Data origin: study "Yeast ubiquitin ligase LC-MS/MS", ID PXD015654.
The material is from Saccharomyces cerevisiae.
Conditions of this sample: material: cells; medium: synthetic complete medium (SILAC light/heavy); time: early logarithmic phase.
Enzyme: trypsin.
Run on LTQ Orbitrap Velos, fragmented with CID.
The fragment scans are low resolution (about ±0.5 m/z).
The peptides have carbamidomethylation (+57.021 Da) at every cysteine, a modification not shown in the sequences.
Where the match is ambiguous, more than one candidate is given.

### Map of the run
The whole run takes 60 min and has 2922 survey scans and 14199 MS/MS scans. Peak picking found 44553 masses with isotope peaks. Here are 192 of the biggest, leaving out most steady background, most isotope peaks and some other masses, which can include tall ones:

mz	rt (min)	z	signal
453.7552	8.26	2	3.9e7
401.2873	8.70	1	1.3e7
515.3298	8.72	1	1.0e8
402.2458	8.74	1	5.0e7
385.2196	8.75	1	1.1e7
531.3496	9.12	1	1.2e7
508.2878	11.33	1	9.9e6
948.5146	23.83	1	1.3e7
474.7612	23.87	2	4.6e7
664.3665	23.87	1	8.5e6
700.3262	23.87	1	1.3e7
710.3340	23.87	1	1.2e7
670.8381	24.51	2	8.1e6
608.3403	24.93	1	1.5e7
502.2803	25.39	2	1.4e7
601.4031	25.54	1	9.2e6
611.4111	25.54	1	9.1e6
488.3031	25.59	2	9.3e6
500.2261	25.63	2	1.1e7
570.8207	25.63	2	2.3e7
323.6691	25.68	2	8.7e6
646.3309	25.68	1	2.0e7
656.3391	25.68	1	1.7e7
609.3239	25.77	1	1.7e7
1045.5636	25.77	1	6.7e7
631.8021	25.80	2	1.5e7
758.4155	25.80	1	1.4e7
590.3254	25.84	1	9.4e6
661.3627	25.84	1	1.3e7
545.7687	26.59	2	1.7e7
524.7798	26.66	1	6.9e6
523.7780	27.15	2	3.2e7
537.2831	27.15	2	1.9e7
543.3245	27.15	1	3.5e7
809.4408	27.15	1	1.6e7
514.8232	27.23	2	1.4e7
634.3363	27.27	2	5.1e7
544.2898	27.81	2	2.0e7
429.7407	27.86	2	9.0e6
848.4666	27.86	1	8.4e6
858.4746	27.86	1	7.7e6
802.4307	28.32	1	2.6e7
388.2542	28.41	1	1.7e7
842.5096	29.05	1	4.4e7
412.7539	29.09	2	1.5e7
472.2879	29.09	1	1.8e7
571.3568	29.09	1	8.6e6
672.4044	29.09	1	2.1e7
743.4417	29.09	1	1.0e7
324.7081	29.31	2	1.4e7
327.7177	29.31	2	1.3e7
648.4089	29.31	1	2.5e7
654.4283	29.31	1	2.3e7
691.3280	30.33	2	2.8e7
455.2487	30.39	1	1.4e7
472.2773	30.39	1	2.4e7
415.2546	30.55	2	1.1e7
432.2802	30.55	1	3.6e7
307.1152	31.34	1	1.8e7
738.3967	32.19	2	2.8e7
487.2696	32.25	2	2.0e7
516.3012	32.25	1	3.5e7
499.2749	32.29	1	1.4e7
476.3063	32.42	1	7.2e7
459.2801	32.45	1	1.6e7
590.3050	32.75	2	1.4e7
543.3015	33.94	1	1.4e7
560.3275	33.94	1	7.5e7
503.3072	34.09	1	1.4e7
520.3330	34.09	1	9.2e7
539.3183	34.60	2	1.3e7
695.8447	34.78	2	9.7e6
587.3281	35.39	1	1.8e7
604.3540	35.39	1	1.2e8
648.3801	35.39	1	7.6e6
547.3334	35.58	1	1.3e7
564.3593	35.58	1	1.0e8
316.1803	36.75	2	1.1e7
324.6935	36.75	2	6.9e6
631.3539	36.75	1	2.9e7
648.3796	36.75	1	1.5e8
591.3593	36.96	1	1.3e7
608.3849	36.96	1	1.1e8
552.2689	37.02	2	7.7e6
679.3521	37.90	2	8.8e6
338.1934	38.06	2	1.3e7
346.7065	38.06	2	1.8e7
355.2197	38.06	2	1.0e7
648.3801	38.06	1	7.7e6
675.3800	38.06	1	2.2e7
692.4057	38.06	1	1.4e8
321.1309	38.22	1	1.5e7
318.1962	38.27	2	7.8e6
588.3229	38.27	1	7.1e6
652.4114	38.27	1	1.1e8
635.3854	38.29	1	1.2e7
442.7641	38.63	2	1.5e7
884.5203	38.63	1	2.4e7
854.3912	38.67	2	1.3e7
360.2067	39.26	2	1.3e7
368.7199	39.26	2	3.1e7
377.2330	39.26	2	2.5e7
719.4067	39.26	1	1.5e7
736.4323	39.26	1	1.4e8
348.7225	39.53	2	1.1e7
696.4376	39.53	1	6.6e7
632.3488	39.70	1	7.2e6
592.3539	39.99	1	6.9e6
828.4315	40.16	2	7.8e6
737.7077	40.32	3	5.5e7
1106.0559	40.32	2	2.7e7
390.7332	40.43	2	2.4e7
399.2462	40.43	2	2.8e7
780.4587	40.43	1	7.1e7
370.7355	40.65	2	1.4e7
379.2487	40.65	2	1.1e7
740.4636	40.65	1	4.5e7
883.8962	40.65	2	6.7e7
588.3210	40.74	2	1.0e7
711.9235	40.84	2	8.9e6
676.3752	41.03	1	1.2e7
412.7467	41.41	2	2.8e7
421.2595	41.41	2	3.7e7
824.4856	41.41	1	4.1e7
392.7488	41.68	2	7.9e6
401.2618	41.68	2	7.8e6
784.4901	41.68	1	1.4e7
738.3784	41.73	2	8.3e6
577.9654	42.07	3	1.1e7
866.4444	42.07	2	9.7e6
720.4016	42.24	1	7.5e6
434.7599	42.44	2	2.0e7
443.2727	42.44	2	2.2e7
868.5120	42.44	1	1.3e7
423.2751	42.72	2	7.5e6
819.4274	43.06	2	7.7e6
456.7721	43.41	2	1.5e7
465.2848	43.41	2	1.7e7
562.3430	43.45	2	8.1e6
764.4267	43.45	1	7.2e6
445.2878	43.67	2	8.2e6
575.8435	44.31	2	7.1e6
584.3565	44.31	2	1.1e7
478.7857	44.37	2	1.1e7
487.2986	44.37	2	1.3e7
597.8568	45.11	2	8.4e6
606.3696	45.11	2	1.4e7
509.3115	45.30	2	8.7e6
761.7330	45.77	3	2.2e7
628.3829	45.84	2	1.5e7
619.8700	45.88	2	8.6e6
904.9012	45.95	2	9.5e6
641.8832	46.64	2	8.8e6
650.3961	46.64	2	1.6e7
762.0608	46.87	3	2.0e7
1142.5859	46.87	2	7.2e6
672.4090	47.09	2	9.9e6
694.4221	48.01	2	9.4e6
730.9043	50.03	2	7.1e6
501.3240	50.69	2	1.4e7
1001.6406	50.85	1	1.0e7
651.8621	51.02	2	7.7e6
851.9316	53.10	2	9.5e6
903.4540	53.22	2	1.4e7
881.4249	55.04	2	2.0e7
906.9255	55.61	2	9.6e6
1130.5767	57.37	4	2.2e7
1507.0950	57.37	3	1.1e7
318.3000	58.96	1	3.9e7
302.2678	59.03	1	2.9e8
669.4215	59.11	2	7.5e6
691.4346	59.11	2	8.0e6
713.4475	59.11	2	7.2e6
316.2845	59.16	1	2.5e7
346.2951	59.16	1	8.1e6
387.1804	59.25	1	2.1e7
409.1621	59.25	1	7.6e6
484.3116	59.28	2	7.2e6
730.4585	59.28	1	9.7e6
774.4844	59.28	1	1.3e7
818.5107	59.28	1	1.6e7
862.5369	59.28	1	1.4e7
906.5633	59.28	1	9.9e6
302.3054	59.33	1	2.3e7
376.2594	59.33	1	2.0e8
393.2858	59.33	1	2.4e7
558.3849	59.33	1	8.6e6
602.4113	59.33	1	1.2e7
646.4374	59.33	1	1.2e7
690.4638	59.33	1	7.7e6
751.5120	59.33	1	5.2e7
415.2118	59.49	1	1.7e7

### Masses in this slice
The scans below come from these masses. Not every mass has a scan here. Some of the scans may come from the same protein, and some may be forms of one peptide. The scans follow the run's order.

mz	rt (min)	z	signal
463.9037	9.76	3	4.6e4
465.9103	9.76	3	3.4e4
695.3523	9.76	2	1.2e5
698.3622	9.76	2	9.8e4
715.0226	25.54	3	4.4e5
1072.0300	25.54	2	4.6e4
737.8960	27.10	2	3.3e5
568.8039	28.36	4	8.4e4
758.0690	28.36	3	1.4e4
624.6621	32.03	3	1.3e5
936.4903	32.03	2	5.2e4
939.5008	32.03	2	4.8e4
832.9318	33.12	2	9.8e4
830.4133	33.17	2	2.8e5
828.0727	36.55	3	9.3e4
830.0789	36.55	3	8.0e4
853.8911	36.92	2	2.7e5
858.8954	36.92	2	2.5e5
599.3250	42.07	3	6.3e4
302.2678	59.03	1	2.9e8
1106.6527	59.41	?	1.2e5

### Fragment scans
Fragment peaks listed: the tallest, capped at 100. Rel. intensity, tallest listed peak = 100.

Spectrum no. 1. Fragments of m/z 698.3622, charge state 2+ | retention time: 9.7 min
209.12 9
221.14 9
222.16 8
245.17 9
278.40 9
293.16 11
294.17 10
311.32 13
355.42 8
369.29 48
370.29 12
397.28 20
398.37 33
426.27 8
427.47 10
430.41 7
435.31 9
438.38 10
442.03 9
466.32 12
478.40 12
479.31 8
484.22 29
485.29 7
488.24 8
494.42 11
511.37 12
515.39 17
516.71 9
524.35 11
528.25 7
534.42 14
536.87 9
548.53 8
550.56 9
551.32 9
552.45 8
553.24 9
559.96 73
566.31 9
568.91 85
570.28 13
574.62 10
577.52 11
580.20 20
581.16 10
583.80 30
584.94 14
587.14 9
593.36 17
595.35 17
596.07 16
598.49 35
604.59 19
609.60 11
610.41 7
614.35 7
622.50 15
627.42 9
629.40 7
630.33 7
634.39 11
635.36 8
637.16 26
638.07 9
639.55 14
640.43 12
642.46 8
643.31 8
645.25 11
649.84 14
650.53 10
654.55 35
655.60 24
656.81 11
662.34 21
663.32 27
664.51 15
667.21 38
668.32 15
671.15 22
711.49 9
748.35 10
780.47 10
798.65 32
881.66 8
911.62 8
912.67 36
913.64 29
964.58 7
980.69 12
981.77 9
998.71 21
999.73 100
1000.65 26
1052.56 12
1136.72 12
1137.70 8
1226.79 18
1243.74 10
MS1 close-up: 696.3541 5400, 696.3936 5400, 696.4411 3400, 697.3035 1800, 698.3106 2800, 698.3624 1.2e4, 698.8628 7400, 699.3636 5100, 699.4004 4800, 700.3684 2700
Ion assignments:
y3: 311.32
y4: 398.37
y6: 598.49
y8: 798.65
y9: 912.67
y10: 999.73
y11: 1136.72
y11^2: 568.91
y12^2: 604.59
b4: 397.28
b5: 484.22
b7: 711.49
b10: 998.71
b13: 1243.74
y11-H2O^2: 559.96
b5-H2O: 466.32
b8-H2O: 780.47
b9-H2O: 881.66
b10-H2O: 980.69
a4: 369.29
b5 M+1: 485.29
b10-H2O M+1: 981.77
y10 M+1: 1000.65
y11 M+1: 1137.70
Best match: STAHSNISTVSSAK(+6.02) [very high]

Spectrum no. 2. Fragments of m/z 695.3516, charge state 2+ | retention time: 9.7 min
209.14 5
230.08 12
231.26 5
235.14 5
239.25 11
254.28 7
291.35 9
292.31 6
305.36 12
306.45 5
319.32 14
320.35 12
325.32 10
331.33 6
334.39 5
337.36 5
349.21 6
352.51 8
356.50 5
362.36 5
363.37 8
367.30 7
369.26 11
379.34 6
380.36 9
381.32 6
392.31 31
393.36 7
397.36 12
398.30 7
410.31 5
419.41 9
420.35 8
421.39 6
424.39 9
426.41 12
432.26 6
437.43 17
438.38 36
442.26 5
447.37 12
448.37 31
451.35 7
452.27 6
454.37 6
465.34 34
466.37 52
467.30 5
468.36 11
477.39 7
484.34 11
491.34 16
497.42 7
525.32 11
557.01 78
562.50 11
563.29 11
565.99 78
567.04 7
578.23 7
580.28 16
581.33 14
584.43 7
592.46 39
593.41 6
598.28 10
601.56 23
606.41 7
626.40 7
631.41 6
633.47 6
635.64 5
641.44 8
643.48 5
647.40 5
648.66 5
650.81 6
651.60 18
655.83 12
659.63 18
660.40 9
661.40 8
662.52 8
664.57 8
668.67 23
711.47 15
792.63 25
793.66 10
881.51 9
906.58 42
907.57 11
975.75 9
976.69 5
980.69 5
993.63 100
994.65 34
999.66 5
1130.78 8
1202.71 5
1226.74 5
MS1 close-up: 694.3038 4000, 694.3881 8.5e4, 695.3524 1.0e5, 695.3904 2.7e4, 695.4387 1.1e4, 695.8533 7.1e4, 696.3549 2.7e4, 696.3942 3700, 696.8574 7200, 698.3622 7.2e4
Compared with scan 1, the neutral mass is about 6.02 Da lighter. Shared peaks include that scan's b4, b5 and b7. Moved by the same mass: scan 1's y3 to 305.36, y4 to 392.31, y6 to 592.46, y8 to 792.63, y9 to 906.58.
Ion assignments:
y3: 305.36
y4: 392.31
y5: 491.34
y6: 592.46
y8: 792.63
y9: 906.58
y10: 993.63
y10^2: 497.42
y11: 1130.78
y11^2: 565.99
y12^2: 601.56
b4: 397.36
b5: 484.34
b6: 598.28
b7: 711.47
y11-H2O^2: 557.01
b4-H2O: 379.34
b5-H2O: 466.37
b6-H2O: 580.28
b9-H2O: 881.51
b13-NH3: 1226.74
a4: 369.26
y4 M+1: 393.36
y6 M+1: 593.41
y8 M+1: 793.66
y9 M+1: 907.57
y10 M+1: 994.65
Best match: STAHSNISTVSSAK [very high]

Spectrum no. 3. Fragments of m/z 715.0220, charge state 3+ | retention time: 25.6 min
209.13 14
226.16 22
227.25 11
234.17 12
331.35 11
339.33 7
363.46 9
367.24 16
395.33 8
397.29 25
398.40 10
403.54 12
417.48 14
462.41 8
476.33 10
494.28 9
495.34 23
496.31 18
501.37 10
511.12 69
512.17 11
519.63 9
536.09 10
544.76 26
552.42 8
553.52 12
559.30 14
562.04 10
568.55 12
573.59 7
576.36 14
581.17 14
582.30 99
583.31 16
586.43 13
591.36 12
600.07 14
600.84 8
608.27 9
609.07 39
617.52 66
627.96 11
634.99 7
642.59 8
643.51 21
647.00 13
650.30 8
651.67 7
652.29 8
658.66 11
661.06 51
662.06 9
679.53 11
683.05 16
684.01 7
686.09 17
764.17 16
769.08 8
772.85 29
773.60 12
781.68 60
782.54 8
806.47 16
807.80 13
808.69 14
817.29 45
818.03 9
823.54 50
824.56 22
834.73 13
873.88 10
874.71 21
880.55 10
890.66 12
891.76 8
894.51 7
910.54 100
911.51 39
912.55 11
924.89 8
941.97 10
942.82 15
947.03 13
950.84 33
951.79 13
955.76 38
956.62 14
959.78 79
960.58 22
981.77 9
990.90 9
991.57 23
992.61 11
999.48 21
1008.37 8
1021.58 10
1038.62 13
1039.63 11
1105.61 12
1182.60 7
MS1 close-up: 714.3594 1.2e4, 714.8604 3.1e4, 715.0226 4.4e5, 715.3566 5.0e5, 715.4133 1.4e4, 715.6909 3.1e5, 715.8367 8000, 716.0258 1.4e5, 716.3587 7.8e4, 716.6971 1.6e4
Ion assignments:
y2: 234.17
y3: 397.29
y5: 582.30
y7: 823.54
y8: 910.54
y9: 1038.62
y15^2: 834.73
y17^2: 959.78
b2: 226.16
b4: 476.33
b7^2: 417.48
b9: 991.57
b10: 1105.61
b10^2: 553.52
b11^2: 617.52
b12^2: 661.06
b14^2: 781.68
b15^2: 817.29
b17^2: 955.76
y4-NH3: 494.28
y7-NH3: 806.47
y4 or y9-H2O^2: 511.12
y5 M+1: 583.31
y7 M+1: 824.56
y8 M+1: 911.51
b9 M+1: 992.61
y9 M+1: 1039.63
Best match: KPHLNNEGTNQSQLANYSK [very high]

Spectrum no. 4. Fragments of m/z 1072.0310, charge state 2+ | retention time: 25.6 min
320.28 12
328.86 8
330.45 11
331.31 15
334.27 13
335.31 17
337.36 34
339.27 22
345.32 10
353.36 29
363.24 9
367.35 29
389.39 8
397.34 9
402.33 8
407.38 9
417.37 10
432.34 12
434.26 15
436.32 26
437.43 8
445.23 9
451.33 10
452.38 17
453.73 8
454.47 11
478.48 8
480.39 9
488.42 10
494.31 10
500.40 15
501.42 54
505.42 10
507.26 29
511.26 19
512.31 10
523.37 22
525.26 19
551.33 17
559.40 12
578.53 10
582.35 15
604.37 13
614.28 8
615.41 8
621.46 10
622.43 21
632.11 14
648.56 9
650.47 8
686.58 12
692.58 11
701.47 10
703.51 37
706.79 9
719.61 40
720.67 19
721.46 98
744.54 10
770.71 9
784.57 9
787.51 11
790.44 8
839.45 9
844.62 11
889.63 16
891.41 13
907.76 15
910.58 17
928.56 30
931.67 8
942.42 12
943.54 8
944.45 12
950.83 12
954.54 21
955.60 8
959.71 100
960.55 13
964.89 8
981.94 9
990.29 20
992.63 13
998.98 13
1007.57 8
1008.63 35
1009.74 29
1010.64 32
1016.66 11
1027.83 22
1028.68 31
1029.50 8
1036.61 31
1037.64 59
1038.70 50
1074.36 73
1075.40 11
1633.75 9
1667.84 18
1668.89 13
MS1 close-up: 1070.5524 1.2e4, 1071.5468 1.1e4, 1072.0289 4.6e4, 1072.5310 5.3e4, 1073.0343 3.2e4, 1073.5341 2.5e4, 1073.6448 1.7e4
Same neutral mass as scan 3, in a different charge state and at about the same time. Shared peaks include that scan's y3, y5, y8 and y17^2.
Ion assignments:
y3: 397.34
y4: 511.26
y5: 582.35
y8: 910.58
y15: 1667.84
y17^2: 959.71
b3: 363.24
b3-H2O: 345.32
a3: 335.31
y15 M+1: 1668.89
Best match: KPHLNNEGTNQSQLANYSK [very high]

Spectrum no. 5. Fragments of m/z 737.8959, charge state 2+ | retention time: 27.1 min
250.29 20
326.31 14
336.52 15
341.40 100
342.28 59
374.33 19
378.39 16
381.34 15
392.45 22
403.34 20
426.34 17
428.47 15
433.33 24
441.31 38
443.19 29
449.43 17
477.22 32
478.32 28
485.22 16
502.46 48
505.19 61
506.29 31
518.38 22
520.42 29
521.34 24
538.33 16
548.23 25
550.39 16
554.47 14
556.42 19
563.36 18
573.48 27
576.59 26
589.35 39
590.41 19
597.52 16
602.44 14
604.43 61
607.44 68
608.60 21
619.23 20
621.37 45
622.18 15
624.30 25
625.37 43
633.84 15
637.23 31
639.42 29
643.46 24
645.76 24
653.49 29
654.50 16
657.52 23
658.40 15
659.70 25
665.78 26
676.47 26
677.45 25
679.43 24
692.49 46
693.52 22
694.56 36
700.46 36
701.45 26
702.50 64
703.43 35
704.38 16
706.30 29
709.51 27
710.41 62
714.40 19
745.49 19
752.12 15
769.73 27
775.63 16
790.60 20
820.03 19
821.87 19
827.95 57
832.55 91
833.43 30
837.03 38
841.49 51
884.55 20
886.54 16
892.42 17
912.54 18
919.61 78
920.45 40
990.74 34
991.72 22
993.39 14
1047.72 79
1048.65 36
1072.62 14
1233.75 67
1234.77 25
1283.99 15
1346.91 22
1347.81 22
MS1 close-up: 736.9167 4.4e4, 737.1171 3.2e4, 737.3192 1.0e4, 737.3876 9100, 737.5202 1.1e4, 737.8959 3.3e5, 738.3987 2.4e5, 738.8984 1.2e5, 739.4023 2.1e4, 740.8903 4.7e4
Ion assignments:
y3: 403.34
y4: 502.46
y5: 589.35
y7: 775.63
y8: 832.55
y9: 919.61
y10: 990.74
y11: 1047.72
y13: 1233.75
y14: 1346.91
b4: 428.47
b6: 556.42
b7: 643.46
b8: 700.46
b10: 886.54
b12: 1072.62
b6-H2O: 538.33
y5 M+1: 590.41
y8 M+1: 833.43
y9 M+1: 920.45
y10 M+1: 991.72
y11 M+1: 1048.65
y13 M+1: 1234.77
y14 M+1: 1347.81
Best match: KLGEGASGSVSVVER [very high]

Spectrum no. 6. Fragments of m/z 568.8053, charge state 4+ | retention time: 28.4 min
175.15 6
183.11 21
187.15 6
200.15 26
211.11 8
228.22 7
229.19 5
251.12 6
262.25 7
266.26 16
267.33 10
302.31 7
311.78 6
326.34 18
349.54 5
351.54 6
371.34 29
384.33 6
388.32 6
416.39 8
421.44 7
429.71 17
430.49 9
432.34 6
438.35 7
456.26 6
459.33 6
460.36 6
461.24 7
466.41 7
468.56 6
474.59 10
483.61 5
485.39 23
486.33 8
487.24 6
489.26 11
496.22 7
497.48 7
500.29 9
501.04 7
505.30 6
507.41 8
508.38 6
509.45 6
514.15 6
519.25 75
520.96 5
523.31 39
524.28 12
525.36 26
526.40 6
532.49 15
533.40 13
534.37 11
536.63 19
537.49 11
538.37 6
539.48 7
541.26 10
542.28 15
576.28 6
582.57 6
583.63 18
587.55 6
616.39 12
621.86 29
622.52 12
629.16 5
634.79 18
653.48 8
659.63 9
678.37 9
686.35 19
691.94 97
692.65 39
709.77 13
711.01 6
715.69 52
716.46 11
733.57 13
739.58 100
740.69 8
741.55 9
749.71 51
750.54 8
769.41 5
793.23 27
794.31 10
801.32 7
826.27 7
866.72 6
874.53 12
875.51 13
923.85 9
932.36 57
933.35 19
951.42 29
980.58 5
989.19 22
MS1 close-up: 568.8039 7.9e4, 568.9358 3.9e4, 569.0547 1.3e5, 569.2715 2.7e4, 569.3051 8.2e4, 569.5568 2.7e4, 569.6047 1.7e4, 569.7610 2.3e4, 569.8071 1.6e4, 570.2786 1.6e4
Ion assignments:
y1: 175.15
y3: 371.34
y4: 485.39
y5: 622.52
y13^2: 749.71
y13^3: 500.29
y14^2: 793.23
y15^2: 874.53
y15^3: 583.63
y16^2: 932.36
y16^3: 621.86
y17^3: 659.63
y19^3: 715.69
b2: 200.15
b5: 525.36
b17^2: 951.42
b2-NH3: 183.11
y18^3 or y12-H2O^2: 691.94
y4 M+1: 486.33
b5 M+1: 526.40
Best match: KAPIDYSPSRPLPNNHNPVR [very high]

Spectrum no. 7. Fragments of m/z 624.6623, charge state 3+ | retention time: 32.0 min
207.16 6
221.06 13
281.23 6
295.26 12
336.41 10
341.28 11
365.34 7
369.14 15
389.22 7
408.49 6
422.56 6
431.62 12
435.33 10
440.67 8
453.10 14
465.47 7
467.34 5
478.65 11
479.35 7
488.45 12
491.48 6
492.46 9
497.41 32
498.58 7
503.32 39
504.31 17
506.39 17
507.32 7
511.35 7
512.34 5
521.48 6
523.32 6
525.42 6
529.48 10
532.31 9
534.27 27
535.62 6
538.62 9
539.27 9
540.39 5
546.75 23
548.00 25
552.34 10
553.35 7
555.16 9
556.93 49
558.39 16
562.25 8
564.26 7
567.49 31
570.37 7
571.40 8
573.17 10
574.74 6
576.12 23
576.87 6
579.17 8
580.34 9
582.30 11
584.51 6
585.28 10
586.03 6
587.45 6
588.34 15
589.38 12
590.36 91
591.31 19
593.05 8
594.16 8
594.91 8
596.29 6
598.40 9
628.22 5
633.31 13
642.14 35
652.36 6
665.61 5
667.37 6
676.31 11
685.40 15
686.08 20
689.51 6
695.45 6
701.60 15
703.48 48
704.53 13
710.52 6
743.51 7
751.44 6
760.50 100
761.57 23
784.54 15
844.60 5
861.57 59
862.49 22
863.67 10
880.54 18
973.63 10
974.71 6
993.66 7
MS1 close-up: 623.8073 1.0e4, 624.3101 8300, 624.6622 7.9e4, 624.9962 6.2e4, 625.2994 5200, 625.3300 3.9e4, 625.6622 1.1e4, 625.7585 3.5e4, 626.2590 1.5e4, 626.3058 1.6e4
Ion assignments:
y5: 503.32
y6: 590.36
y7: 703.48
y8: 760.50
y9: 861.57
y9^2: 431.62
y11^2: 538.62
b5: 552.34
b10^2: 506.39
b11^2: 556.93
b12^2: 585.28
b13^2: 642.14
b16^2: 784.54
y4-NH3: 389.22
b10-H2O^2: 497.41
b11-H2O^2: 548.00
b14^2 or y7-H2O: 685.40
y5 M+1: 504.31
y6 M+1: 591.31
y7 M+1: 704.53
y8 M+1: 761.57
y9 M+1: 862.49
Best match: ESHVVASSTLTGISPTSAK [very high]

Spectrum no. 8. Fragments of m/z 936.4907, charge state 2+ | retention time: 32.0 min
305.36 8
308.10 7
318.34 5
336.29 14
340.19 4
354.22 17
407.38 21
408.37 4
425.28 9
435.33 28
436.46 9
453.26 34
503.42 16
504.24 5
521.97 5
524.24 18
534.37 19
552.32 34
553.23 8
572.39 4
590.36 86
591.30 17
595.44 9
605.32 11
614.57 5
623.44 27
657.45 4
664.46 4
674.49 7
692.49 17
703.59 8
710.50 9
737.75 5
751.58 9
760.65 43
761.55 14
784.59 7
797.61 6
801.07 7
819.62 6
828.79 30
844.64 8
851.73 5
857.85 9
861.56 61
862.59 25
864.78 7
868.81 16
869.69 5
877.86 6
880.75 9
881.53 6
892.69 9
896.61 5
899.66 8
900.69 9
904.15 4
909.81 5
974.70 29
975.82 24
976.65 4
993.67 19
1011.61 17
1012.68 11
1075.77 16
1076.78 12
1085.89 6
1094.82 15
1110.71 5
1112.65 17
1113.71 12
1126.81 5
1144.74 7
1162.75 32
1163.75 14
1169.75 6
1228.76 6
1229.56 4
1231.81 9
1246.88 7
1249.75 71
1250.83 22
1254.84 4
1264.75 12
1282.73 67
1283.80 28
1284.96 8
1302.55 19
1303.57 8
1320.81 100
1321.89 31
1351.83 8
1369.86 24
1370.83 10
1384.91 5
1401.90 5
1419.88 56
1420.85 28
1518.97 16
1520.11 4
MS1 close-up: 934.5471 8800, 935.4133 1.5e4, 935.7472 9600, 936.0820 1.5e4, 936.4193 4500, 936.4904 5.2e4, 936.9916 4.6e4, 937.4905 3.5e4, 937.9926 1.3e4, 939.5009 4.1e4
The same neutral mass as scan 7, in a different charge state and at about the same time. Recurring here: that scan's b5, y5, y6, y7, y8 and y9.
Ion assignments:
y3: 305.36
y5: 503.42
y6: 590.36
y7: 703.59
y8: 760.65
y9: 861.56
y10: 974.70
y11: 1075.77
y12: 1162.75
y13: 1249.75
y14: 1320.81
y15: 1419.88
y16: 1518.97
y17^2: 828.79
b3: 354.22
b4: 453.26
b5: 552.32
b6: 623.44
b8: 797.61
b10: 1011.61
b11: 1112.65
b12: 1169.75
b13: 1282.73
b14: 1369.86
y6-H2O: 572.39
y12-H2O: 1144.74
y15-H2O: 1401.90
b3-H2O: 336.29
b4-H2O: 435.33
b5-H2O: 534.37
b6-H2O: 605.32
b7-H2O: 692.49
b10-H2O: 993.67
b13-H2O: 1264.75
b14-H2O: 1351.83
a4: 425.28
a6: 595.44
a13: 1254.84
b7 or y15^2: 710.50
b4-H2O M+1: 436.46
y5 M+1: 504.24
b5 M+1: 553.23
y6 M+1: 591.30
y8 M+1: 761.55
y9 M+1: 862.59
b10 M+1: 1012.68
y11 M+1: 1076.78
b11 M+1: 1113.71
y12 M+1: 1163.75
y13 M+1: 1250.83
b13 M+1: 1283.80
y14 M+1: 1321.89
b14 M+1: 1370.83
y15 M+1: 1420.85
y16 M+1: 1520.11
Best match: ESHVVASSTLTGISPTSAK [very high]

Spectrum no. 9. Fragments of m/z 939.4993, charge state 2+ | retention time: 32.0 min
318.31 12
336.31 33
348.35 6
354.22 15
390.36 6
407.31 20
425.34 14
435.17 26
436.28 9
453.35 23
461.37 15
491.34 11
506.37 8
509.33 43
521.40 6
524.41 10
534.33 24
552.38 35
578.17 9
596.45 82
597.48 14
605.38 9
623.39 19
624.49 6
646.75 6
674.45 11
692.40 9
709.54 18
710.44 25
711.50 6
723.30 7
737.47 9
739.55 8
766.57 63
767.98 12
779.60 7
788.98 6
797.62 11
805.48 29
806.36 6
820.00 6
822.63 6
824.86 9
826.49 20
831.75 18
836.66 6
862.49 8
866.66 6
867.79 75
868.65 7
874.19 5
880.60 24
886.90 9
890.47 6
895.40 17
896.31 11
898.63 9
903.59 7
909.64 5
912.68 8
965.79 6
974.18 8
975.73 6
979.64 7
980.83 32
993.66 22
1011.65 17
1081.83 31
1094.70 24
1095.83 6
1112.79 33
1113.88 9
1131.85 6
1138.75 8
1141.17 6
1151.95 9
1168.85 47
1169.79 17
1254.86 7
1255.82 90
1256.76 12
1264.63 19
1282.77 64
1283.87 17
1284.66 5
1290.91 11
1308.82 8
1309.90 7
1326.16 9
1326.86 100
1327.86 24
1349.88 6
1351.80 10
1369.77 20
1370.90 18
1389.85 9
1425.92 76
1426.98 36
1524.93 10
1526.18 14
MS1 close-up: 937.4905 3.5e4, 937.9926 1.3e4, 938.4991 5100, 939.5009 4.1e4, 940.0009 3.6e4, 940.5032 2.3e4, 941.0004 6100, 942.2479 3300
Compared with scan 8, this peptide measures about 6.02 Da heavier. The peaks in common include that scan's b4, b5, b6, b8, b10, b11, b13 and b14. Moved by the same mass: scan 8's y5 to 509.33, y6 to 596.45, y7 to 709.54, y8 to 766.57, y9 to 867.79.
Ion assignments:
y5: 509.33
y6: 596.45
y7: 709.54
y8: 766.57
y9: 867.79
y10: 980.83
y11: 1081.83
y12: 1168.85
y13: 1255.82
y14: 1326.86
y15: 1425.92
y16: 1524.93
y17^2: 831.75
b3: 354.22
b4: 453.35
b5: 552.38
b6: 623.39
b7: 710.44
b8: 797.62
b9: 898.63
b10: 1011.65
b10^2: 506.37
b11: 1112.79
b13: 1282.77
b14: 1369.77
y14-H2O: 1308.82
y17-H2O^2: 822.63
b3-H2O: 336.31
b5-H2O: 534.33
b6-H2O: 605.38
b7-H2O: 692.40
b8-H2O: 779.60
b9-H2O: 880.60
b10-H2O: 993.66
b11-H2O: 1094.70
b14-H2O: 1351.80
a4: 425.34
a5: 524.41
a13: 1254.86
y6 M+1: 597.48
b6 M+1: 624.49
b7 M+1: 711.50
y9 M+1: 868.65
b11-H2O M+1: 1095.83
b11 M+1: 1113.88
y13 M+1: 1256.76
b13 M+1: 1283.87
y14 M+1: 1327.86
b14 M+1: 1370.90
y15 M+1: 1426.98
Best match: ESHVVASSTLTGISPTSAK(+6.02) [very high]

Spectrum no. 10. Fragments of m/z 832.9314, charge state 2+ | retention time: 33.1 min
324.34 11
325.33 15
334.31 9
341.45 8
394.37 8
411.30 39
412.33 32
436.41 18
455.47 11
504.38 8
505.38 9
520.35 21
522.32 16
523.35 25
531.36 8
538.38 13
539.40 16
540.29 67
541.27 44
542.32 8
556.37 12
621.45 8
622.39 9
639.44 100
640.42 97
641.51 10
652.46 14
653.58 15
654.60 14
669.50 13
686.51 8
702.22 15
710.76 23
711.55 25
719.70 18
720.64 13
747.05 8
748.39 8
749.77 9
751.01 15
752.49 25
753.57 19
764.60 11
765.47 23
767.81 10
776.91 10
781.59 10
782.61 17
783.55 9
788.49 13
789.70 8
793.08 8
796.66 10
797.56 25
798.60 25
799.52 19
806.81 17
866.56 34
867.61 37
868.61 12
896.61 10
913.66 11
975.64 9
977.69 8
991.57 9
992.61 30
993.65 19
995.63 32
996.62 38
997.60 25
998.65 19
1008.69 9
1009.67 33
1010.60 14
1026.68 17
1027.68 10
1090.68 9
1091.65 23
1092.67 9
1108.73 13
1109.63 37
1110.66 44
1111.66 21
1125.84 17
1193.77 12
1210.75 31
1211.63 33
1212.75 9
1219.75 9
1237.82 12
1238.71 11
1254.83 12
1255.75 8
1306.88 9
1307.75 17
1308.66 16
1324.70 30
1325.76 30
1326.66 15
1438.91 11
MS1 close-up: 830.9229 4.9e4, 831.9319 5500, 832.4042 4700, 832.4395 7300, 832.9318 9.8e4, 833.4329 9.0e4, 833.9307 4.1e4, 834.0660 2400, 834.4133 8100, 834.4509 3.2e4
Ion assignments:
y4: 411.30
y5: 540.29
y6: 639.44
y7: 752.49
y8: 866.56
y9: 995.63
y10: 1109.63
y11: 1210.75
y12: 1324.70
b3: 341.45
b4: 455.47
b5: 556.37
b8: 913.66
b9: 1026.68
b11: 1254.83
y5-H2O: 522.32
y5-NH3: 523.35
y6-H2O: 621.45
y6-NH3: 622.39
y10-H2O: 1091.65
b5-H2O: 538.38
b5-NH3: 539.40
b6-H2O: 652.46
y3 or b3-NH3: 324.34
b9 M+1: 1027.68
y10-H2O M+1: 1092.67
b11 M+1: 1255.75
y12 M+1: 1325.76
Best match: LNLNTNENIVESNGK(+6.02) [very high]

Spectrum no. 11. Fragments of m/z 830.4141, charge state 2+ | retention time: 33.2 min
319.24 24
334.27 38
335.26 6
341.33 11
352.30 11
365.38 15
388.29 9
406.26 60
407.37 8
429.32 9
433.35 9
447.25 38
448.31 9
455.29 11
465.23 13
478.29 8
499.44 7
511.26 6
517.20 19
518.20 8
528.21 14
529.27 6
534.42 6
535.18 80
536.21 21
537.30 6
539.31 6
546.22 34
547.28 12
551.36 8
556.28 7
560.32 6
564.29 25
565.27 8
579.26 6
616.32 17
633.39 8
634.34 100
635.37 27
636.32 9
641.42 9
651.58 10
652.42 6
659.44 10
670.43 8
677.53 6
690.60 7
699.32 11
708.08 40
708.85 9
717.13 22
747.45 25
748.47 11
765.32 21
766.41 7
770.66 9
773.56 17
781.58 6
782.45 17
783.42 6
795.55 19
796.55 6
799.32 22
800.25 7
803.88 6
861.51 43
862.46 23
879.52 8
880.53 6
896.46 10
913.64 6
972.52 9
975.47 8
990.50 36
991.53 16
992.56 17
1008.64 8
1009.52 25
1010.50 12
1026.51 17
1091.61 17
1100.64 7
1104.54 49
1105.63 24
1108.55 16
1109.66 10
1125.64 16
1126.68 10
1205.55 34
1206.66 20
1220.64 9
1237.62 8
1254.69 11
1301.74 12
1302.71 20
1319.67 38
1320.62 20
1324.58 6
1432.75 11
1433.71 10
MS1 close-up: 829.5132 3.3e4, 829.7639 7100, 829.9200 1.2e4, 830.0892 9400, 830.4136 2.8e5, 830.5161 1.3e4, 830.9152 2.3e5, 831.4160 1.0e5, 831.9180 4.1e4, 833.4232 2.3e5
Compared with scan 10, the neutral mass is about 5.03 Da lighter. The peaks in common include scan 10's b3, b4, b5, b9 and b11. Moved by the same mass: that scan's y4 to 406.26, y5 to 535.18, y6 to 634.34, y7 to 747.45, y8 to 861.51.
Ion assignments:
y3: 319.24
y4: 406.26
y5: 535.18
y6: 634.34
y7: 747.45
y8: 861.51
y9: 990.50
y10: 1104.54
y11: 1205.55
y12: 1319.67
y13: 1432.75
y13^2: 717.13
b3: 341.33
b4: 455.29
b5: 556.28
b6: 670.43
b7: 799.32
b9: 1026.51
b10: 1125.64
b11: 1254.69
y6-H2O: 616.32
y9-H2O: 972.52
b5-NH3: 539.31
b7-NH3: 782.45
b8-NH3: 896.46
b9-H2O: 1008.64
b9-NH3: 1009.52
b10-NH3: 1108.55
b11-NH3: 1237.62
b12-NH3: 1324.58
y4 M+1: 407.37
y5 M+1: 536.21
y6 M+1: 635.37
y7 M+1: 748.47
b7-NH3 M+1: 783.42
b7 M+1: 800.25
y8 M+1: 862.46
y9 M+1: 991.53
b9-NH3 M+1: 1010.50
y10 M+1: 1105.63
b10-NH3 M+1: 1109.66
b10 M+1: 1126.68
y11 M+1: 1206.66
y12 M+1: 1320.62
y13 M+1: 1433.71
Best match: LNLNTNENIVESN(+0.98)GK [high]

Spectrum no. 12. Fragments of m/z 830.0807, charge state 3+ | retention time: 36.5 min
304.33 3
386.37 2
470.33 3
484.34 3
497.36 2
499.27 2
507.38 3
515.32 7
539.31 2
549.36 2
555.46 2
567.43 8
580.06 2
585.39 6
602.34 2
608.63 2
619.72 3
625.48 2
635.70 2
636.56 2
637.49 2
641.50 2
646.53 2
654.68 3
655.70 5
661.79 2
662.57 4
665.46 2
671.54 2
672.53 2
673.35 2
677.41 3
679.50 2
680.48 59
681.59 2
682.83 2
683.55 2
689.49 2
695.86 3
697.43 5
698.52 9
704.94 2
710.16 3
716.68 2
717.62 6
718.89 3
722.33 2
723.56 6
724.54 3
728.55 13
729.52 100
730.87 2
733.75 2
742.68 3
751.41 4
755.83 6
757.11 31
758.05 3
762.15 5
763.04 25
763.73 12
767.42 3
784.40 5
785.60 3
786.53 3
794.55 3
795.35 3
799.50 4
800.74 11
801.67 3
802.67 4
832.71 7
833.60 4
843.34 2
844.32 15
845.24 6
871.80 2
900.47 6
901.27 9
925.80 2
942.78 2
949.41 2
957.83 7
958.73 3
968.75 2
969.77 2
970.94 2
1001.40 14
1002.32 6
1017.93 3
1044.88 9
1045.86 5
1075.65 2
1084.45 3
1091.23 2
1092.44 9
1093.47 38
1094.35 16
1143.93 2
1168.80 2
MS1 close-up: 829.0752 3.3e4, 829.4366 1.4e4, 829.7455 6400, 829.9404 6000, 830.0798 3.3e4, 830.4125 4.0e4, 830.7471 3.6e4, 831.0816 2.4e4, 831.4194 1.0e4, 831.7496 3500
Ion assignments:
y4: 507.38
y13^2: 800.74
y14^2: 844.32
y17^2: 1001.40
y18^2: 1044.88
y19^2: 1093.47
y19^3: 729.52
y20^3: 763.04
y20-H2O^3 or y20-NH3^3: 757.11
Best match: SDTPSSNLSYQAHMHPVEILQK(+6.02) [very high]

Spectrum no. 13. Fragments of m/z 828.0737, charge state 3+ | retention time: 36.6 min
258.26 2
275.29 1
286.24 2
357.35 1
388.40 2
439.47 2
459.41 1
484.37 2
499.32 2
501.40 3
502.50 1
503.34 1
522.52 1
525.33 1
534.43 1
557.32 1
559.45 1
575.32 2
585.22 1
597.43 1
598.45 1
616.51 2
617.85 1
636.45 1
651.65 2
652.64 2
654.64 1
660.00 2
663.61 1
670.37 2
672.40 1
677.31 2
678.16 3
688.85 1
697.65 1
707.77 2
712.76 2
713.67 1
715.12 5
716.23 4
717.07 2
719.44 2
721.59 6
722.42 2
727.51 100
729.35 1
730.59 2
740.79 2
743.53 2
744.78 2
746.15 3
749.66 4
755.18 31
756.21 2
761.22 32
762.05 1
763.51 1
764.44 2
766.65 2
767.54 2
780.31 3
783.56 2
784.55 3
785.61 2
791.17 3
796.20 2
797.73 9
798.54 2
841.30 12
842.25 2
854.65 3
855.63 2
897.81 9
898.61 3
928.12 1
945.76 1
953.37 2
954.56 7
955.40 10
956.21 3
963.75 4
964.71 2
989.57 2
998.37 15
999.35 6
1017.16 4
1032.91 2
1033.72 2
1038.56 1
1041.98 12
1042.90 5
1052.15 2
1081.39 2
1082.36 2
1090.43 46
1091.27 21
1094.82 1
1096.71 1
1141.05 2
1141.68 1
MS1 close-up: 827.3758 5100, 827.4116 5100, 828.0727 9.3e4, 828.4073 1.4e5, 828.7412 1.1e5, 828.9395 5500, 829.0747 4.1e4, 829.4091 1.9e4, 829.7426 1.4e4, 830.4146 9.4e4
Against scan 12, the neutral mass is about 6.02 Da lighter. Shifted by that mass, divided by the ion's charge: that scan's y4 to 501.40, y13^2 to 797.73, y14^2 to 841.30, y17^2 to 998.37, y18^2 to 1041.98.
Ion assignments:
y4: 501.40
y8: 963.75
y13^2: 797.73
y14^2: 841.30
y15^2: 897.81
y16^2: 954.56
y17^2: 998.37
y18^2: 1041.98
y19^2: 1090.43
y19^3: 727.51
y4-NH3: 484.37
y4 M+1: 502.50
y8 M+1: 964.71
Best match: SDTPSSNLSYQAHMHPVEILQK [very high]

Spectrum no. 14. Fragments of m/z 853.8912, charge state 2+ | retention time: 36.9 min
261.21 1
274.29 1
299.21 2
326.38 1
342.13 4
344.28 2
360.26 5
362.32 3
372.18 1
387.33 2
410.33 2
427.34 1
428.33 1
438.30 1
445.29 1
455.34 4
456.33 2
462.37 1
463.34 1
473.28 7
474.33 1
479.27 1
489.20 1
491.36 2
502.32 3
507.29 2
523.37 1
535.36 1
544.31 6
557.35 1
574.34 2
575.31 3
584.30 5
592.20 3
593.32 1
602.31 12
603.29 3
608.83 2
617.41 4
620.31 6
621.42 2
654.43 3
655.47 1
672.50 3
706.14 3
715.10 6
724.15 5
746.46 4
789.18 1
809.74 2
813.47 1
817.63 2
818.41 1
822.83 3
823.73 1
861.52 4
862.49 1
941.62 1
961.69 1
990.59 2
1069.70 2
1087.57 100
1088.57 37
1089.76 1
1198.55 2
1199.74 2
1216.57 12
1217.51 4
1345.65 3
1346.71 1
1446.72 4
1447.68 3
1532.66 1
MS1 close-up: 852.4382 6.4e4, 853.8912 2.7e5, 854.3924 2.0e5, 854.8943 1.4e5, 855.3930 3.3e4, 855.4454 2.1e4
Ion assignments:
y2: 274.29
y4: 502.32
y5: 617.41
y6: 746.46
y7: 861.52
y8: 990.59
y9: 1087.57
y9^2: 544.31
y10: 1216.57
y11: 1345.65
y12: 1446.72
b3: 362.32
b5: 620.31
b3-H2O: 344.28
b4-H2O: 473.28
b5-H2O: 602.31
b4-H2O M+1: 474.33
b5 M+1: 621.42
y7 M+1: 862.49
y9 M+1: 1088.57
y10 M+1: 1217.51
y11 M+1: 1346.71
y12 M+1: 1447.68
Best match: LFTEEPEDEDDIVR [very high]

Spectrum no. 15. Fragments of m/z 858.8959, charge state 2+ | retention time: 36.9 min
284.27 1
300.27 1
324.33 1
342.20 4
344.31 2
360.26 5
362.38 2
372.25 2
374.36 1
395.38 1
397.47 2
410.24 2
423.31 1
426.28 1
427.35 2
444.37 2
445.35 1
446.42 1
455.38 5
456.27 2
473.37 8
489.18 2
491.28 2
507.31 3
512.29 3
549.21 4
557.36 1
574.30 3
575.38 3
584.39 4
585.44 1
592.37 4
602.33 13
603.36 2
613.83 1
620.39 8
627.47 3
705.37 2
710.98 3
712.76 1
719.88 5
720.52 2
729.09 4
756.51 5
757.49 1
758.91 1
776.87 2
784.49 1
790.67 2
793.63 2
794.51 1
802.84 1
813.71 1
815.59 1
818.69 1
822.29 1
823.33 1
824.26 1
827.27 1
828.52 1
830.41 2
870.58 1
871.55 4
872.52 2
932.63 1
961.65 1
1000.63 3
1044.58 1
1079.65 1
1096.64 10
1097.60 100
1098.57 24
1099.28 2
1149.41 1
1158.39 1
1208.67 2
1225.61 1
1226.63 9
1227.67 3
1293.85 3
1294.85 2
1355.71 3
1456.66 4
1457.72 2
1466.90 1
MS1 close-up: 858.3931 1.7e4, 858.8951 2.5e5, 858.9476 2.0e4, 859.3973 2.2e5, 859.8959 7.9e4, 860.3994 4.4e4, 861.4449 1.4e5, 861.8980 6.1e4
Relative to scan 14, this peptide measures about 10.01 Da heavier. Shared peaks include that scan's b5. Shifted by that mass: that scan's y4 to 512.29, y5 to 627.47, y6 to 756.51, y7 to 871.55, y8 to 1000.63.
Ion assignments:
y4: 512.29
y5: 627.47
y6: 756.51
y7: 871.55
y8: 1000.63
y9: 1097.60
y10: 1226.63
y11: 1355.71
y12: 1456.66
y12^2: 729.09
b5: 620.39
y12-H2O^2: 719.88
b3-H2O: 344.31
b4-H2O: 473.37
b5-H2O: 602.33
a5: 592.37
y6 M+1: 757.49
y7 M+1: 872.52
y9 M+1: 1098.57
y10 M+1: 1227.67
y12 M+1: 1457.72
Best match: LFTEEPEDEDDIVR(+10.01) [very high]

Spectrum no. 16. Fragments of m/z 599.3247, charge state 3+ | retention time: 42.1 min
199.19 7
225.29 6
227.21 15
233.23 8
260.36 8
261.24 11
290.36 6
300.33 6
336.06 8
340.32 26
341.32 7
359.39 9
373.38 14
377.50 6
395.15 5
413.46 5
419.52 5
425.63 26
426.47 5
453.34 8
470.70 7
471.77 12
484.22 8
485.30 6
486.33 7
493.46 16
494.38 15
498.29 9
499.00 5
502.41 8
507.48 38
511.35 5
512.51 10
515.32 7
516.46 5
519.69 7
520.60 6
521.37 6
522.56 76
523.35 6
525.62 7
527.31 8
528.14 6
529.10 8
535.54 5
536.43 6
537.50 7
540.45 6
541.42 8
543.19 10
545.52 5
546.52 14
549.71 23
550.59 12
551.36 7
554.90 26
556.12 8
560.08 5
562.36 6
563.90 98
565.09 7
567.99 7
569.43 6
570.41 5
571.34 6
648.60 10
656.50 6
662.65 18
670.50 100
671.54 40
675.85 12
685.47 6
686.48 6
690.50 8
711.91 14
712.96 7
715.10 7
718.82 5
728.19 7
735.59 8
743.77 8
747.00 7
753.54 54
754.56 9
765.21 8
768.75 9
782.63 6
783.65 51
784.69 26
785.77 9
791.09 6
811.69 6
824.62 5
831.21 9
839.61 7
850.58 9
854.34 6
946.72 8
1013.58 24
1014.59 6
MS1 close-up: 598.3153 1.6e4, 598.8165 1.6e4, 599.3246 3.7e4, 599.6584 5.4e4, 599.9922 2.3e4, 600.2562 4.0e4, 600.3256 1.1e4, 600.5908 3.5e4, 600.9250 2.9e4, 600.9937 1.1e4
Ion assignments:
y2: 260.36
y3: 373.38
y4: 502.41
y6: 670.50
y7: 783.65
y8: 946.72
y9^2: 522.56
b2: 225.29
b8: 753.54
b9: 850.58
b10: 1013.58
b10^2: 507.48
b11^2: 563.90
b10-H2O^2: 498.29
b11-H2O^2: 554.90
y6 M+1: 671.54
b8 M+1: 754.56
y7 M+1: 784.69
b10 M+1: 1014.59
Best match: SHGIVGSDPYLAPELLK [very high]

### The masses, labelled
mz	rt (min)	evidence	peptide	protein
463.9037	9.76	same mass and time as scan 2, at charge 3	STAHSNISTVSSAK	RTK1
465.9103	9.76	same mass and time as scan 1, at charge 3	STAHSNISTVSSAK(+6.02)	RTK1
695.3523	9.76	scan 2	STAHSNISTVSSAK	RTK1
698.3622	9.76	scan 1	STAHSNISTVSSAK(+6.02)	RTK1
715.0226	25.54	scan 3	KPHLNNEGTNQSQLANYSK	RTK1
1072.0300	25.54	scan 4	KPHLNNEGTNQSQLANYSK	RTK1
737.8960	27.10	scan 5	KLGEGASGSVSVVER	RTK1
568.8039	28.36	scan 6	KAPIDYSPSRPLPNNHNPVR	RTK1
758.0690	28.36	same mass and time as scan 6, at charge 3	KAPIDYSPSRPLPNNHNPVR	RTK1
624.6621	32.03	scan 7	ESHVVASSTLTGISPTSAK	RTK1
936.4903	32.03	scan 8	ESHVVASSTLTGISPTSAK	RTK1
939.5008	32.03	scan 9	ESHVVASSTLTGISPTSAK(+6.02)	RTK1
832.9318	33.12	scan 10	LNLNTNENIVESNGK(+6.02)	RTK1
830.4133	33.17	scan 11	LNLNTNENIVESN(+0.98)GK	RTK1
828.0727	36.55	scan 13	SDTPSSNLSYQAHMHPVEILQK	RTK1
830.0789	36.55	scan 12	SDTPSSNLSYQAHMHPVEILQK(+6.02)	RTK1
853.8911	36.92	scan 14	LFTEEPEDEDDIVR	RTK1
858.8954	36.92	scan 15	LFTEEPEDEDDIVR(+10.01)	RTK1
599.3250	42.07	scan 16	SHGIVGSDPYLAPELLK	RTK1
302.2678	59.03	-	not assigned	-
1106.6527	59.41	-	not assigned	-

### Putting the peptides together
- Scans 1, 2, 3, 4, 5, 6, 7, 8, 9, 10, 11, 12, 13, 14, 15 and 16: 9 peptides of Probable serine/threonine-protein kinase RTK1 (RTK1, Q12100). These scans cover residues 91-129, 164-199, 272-286, 307-321, 334-352, 466-482 and 522-535 of its 620 residues.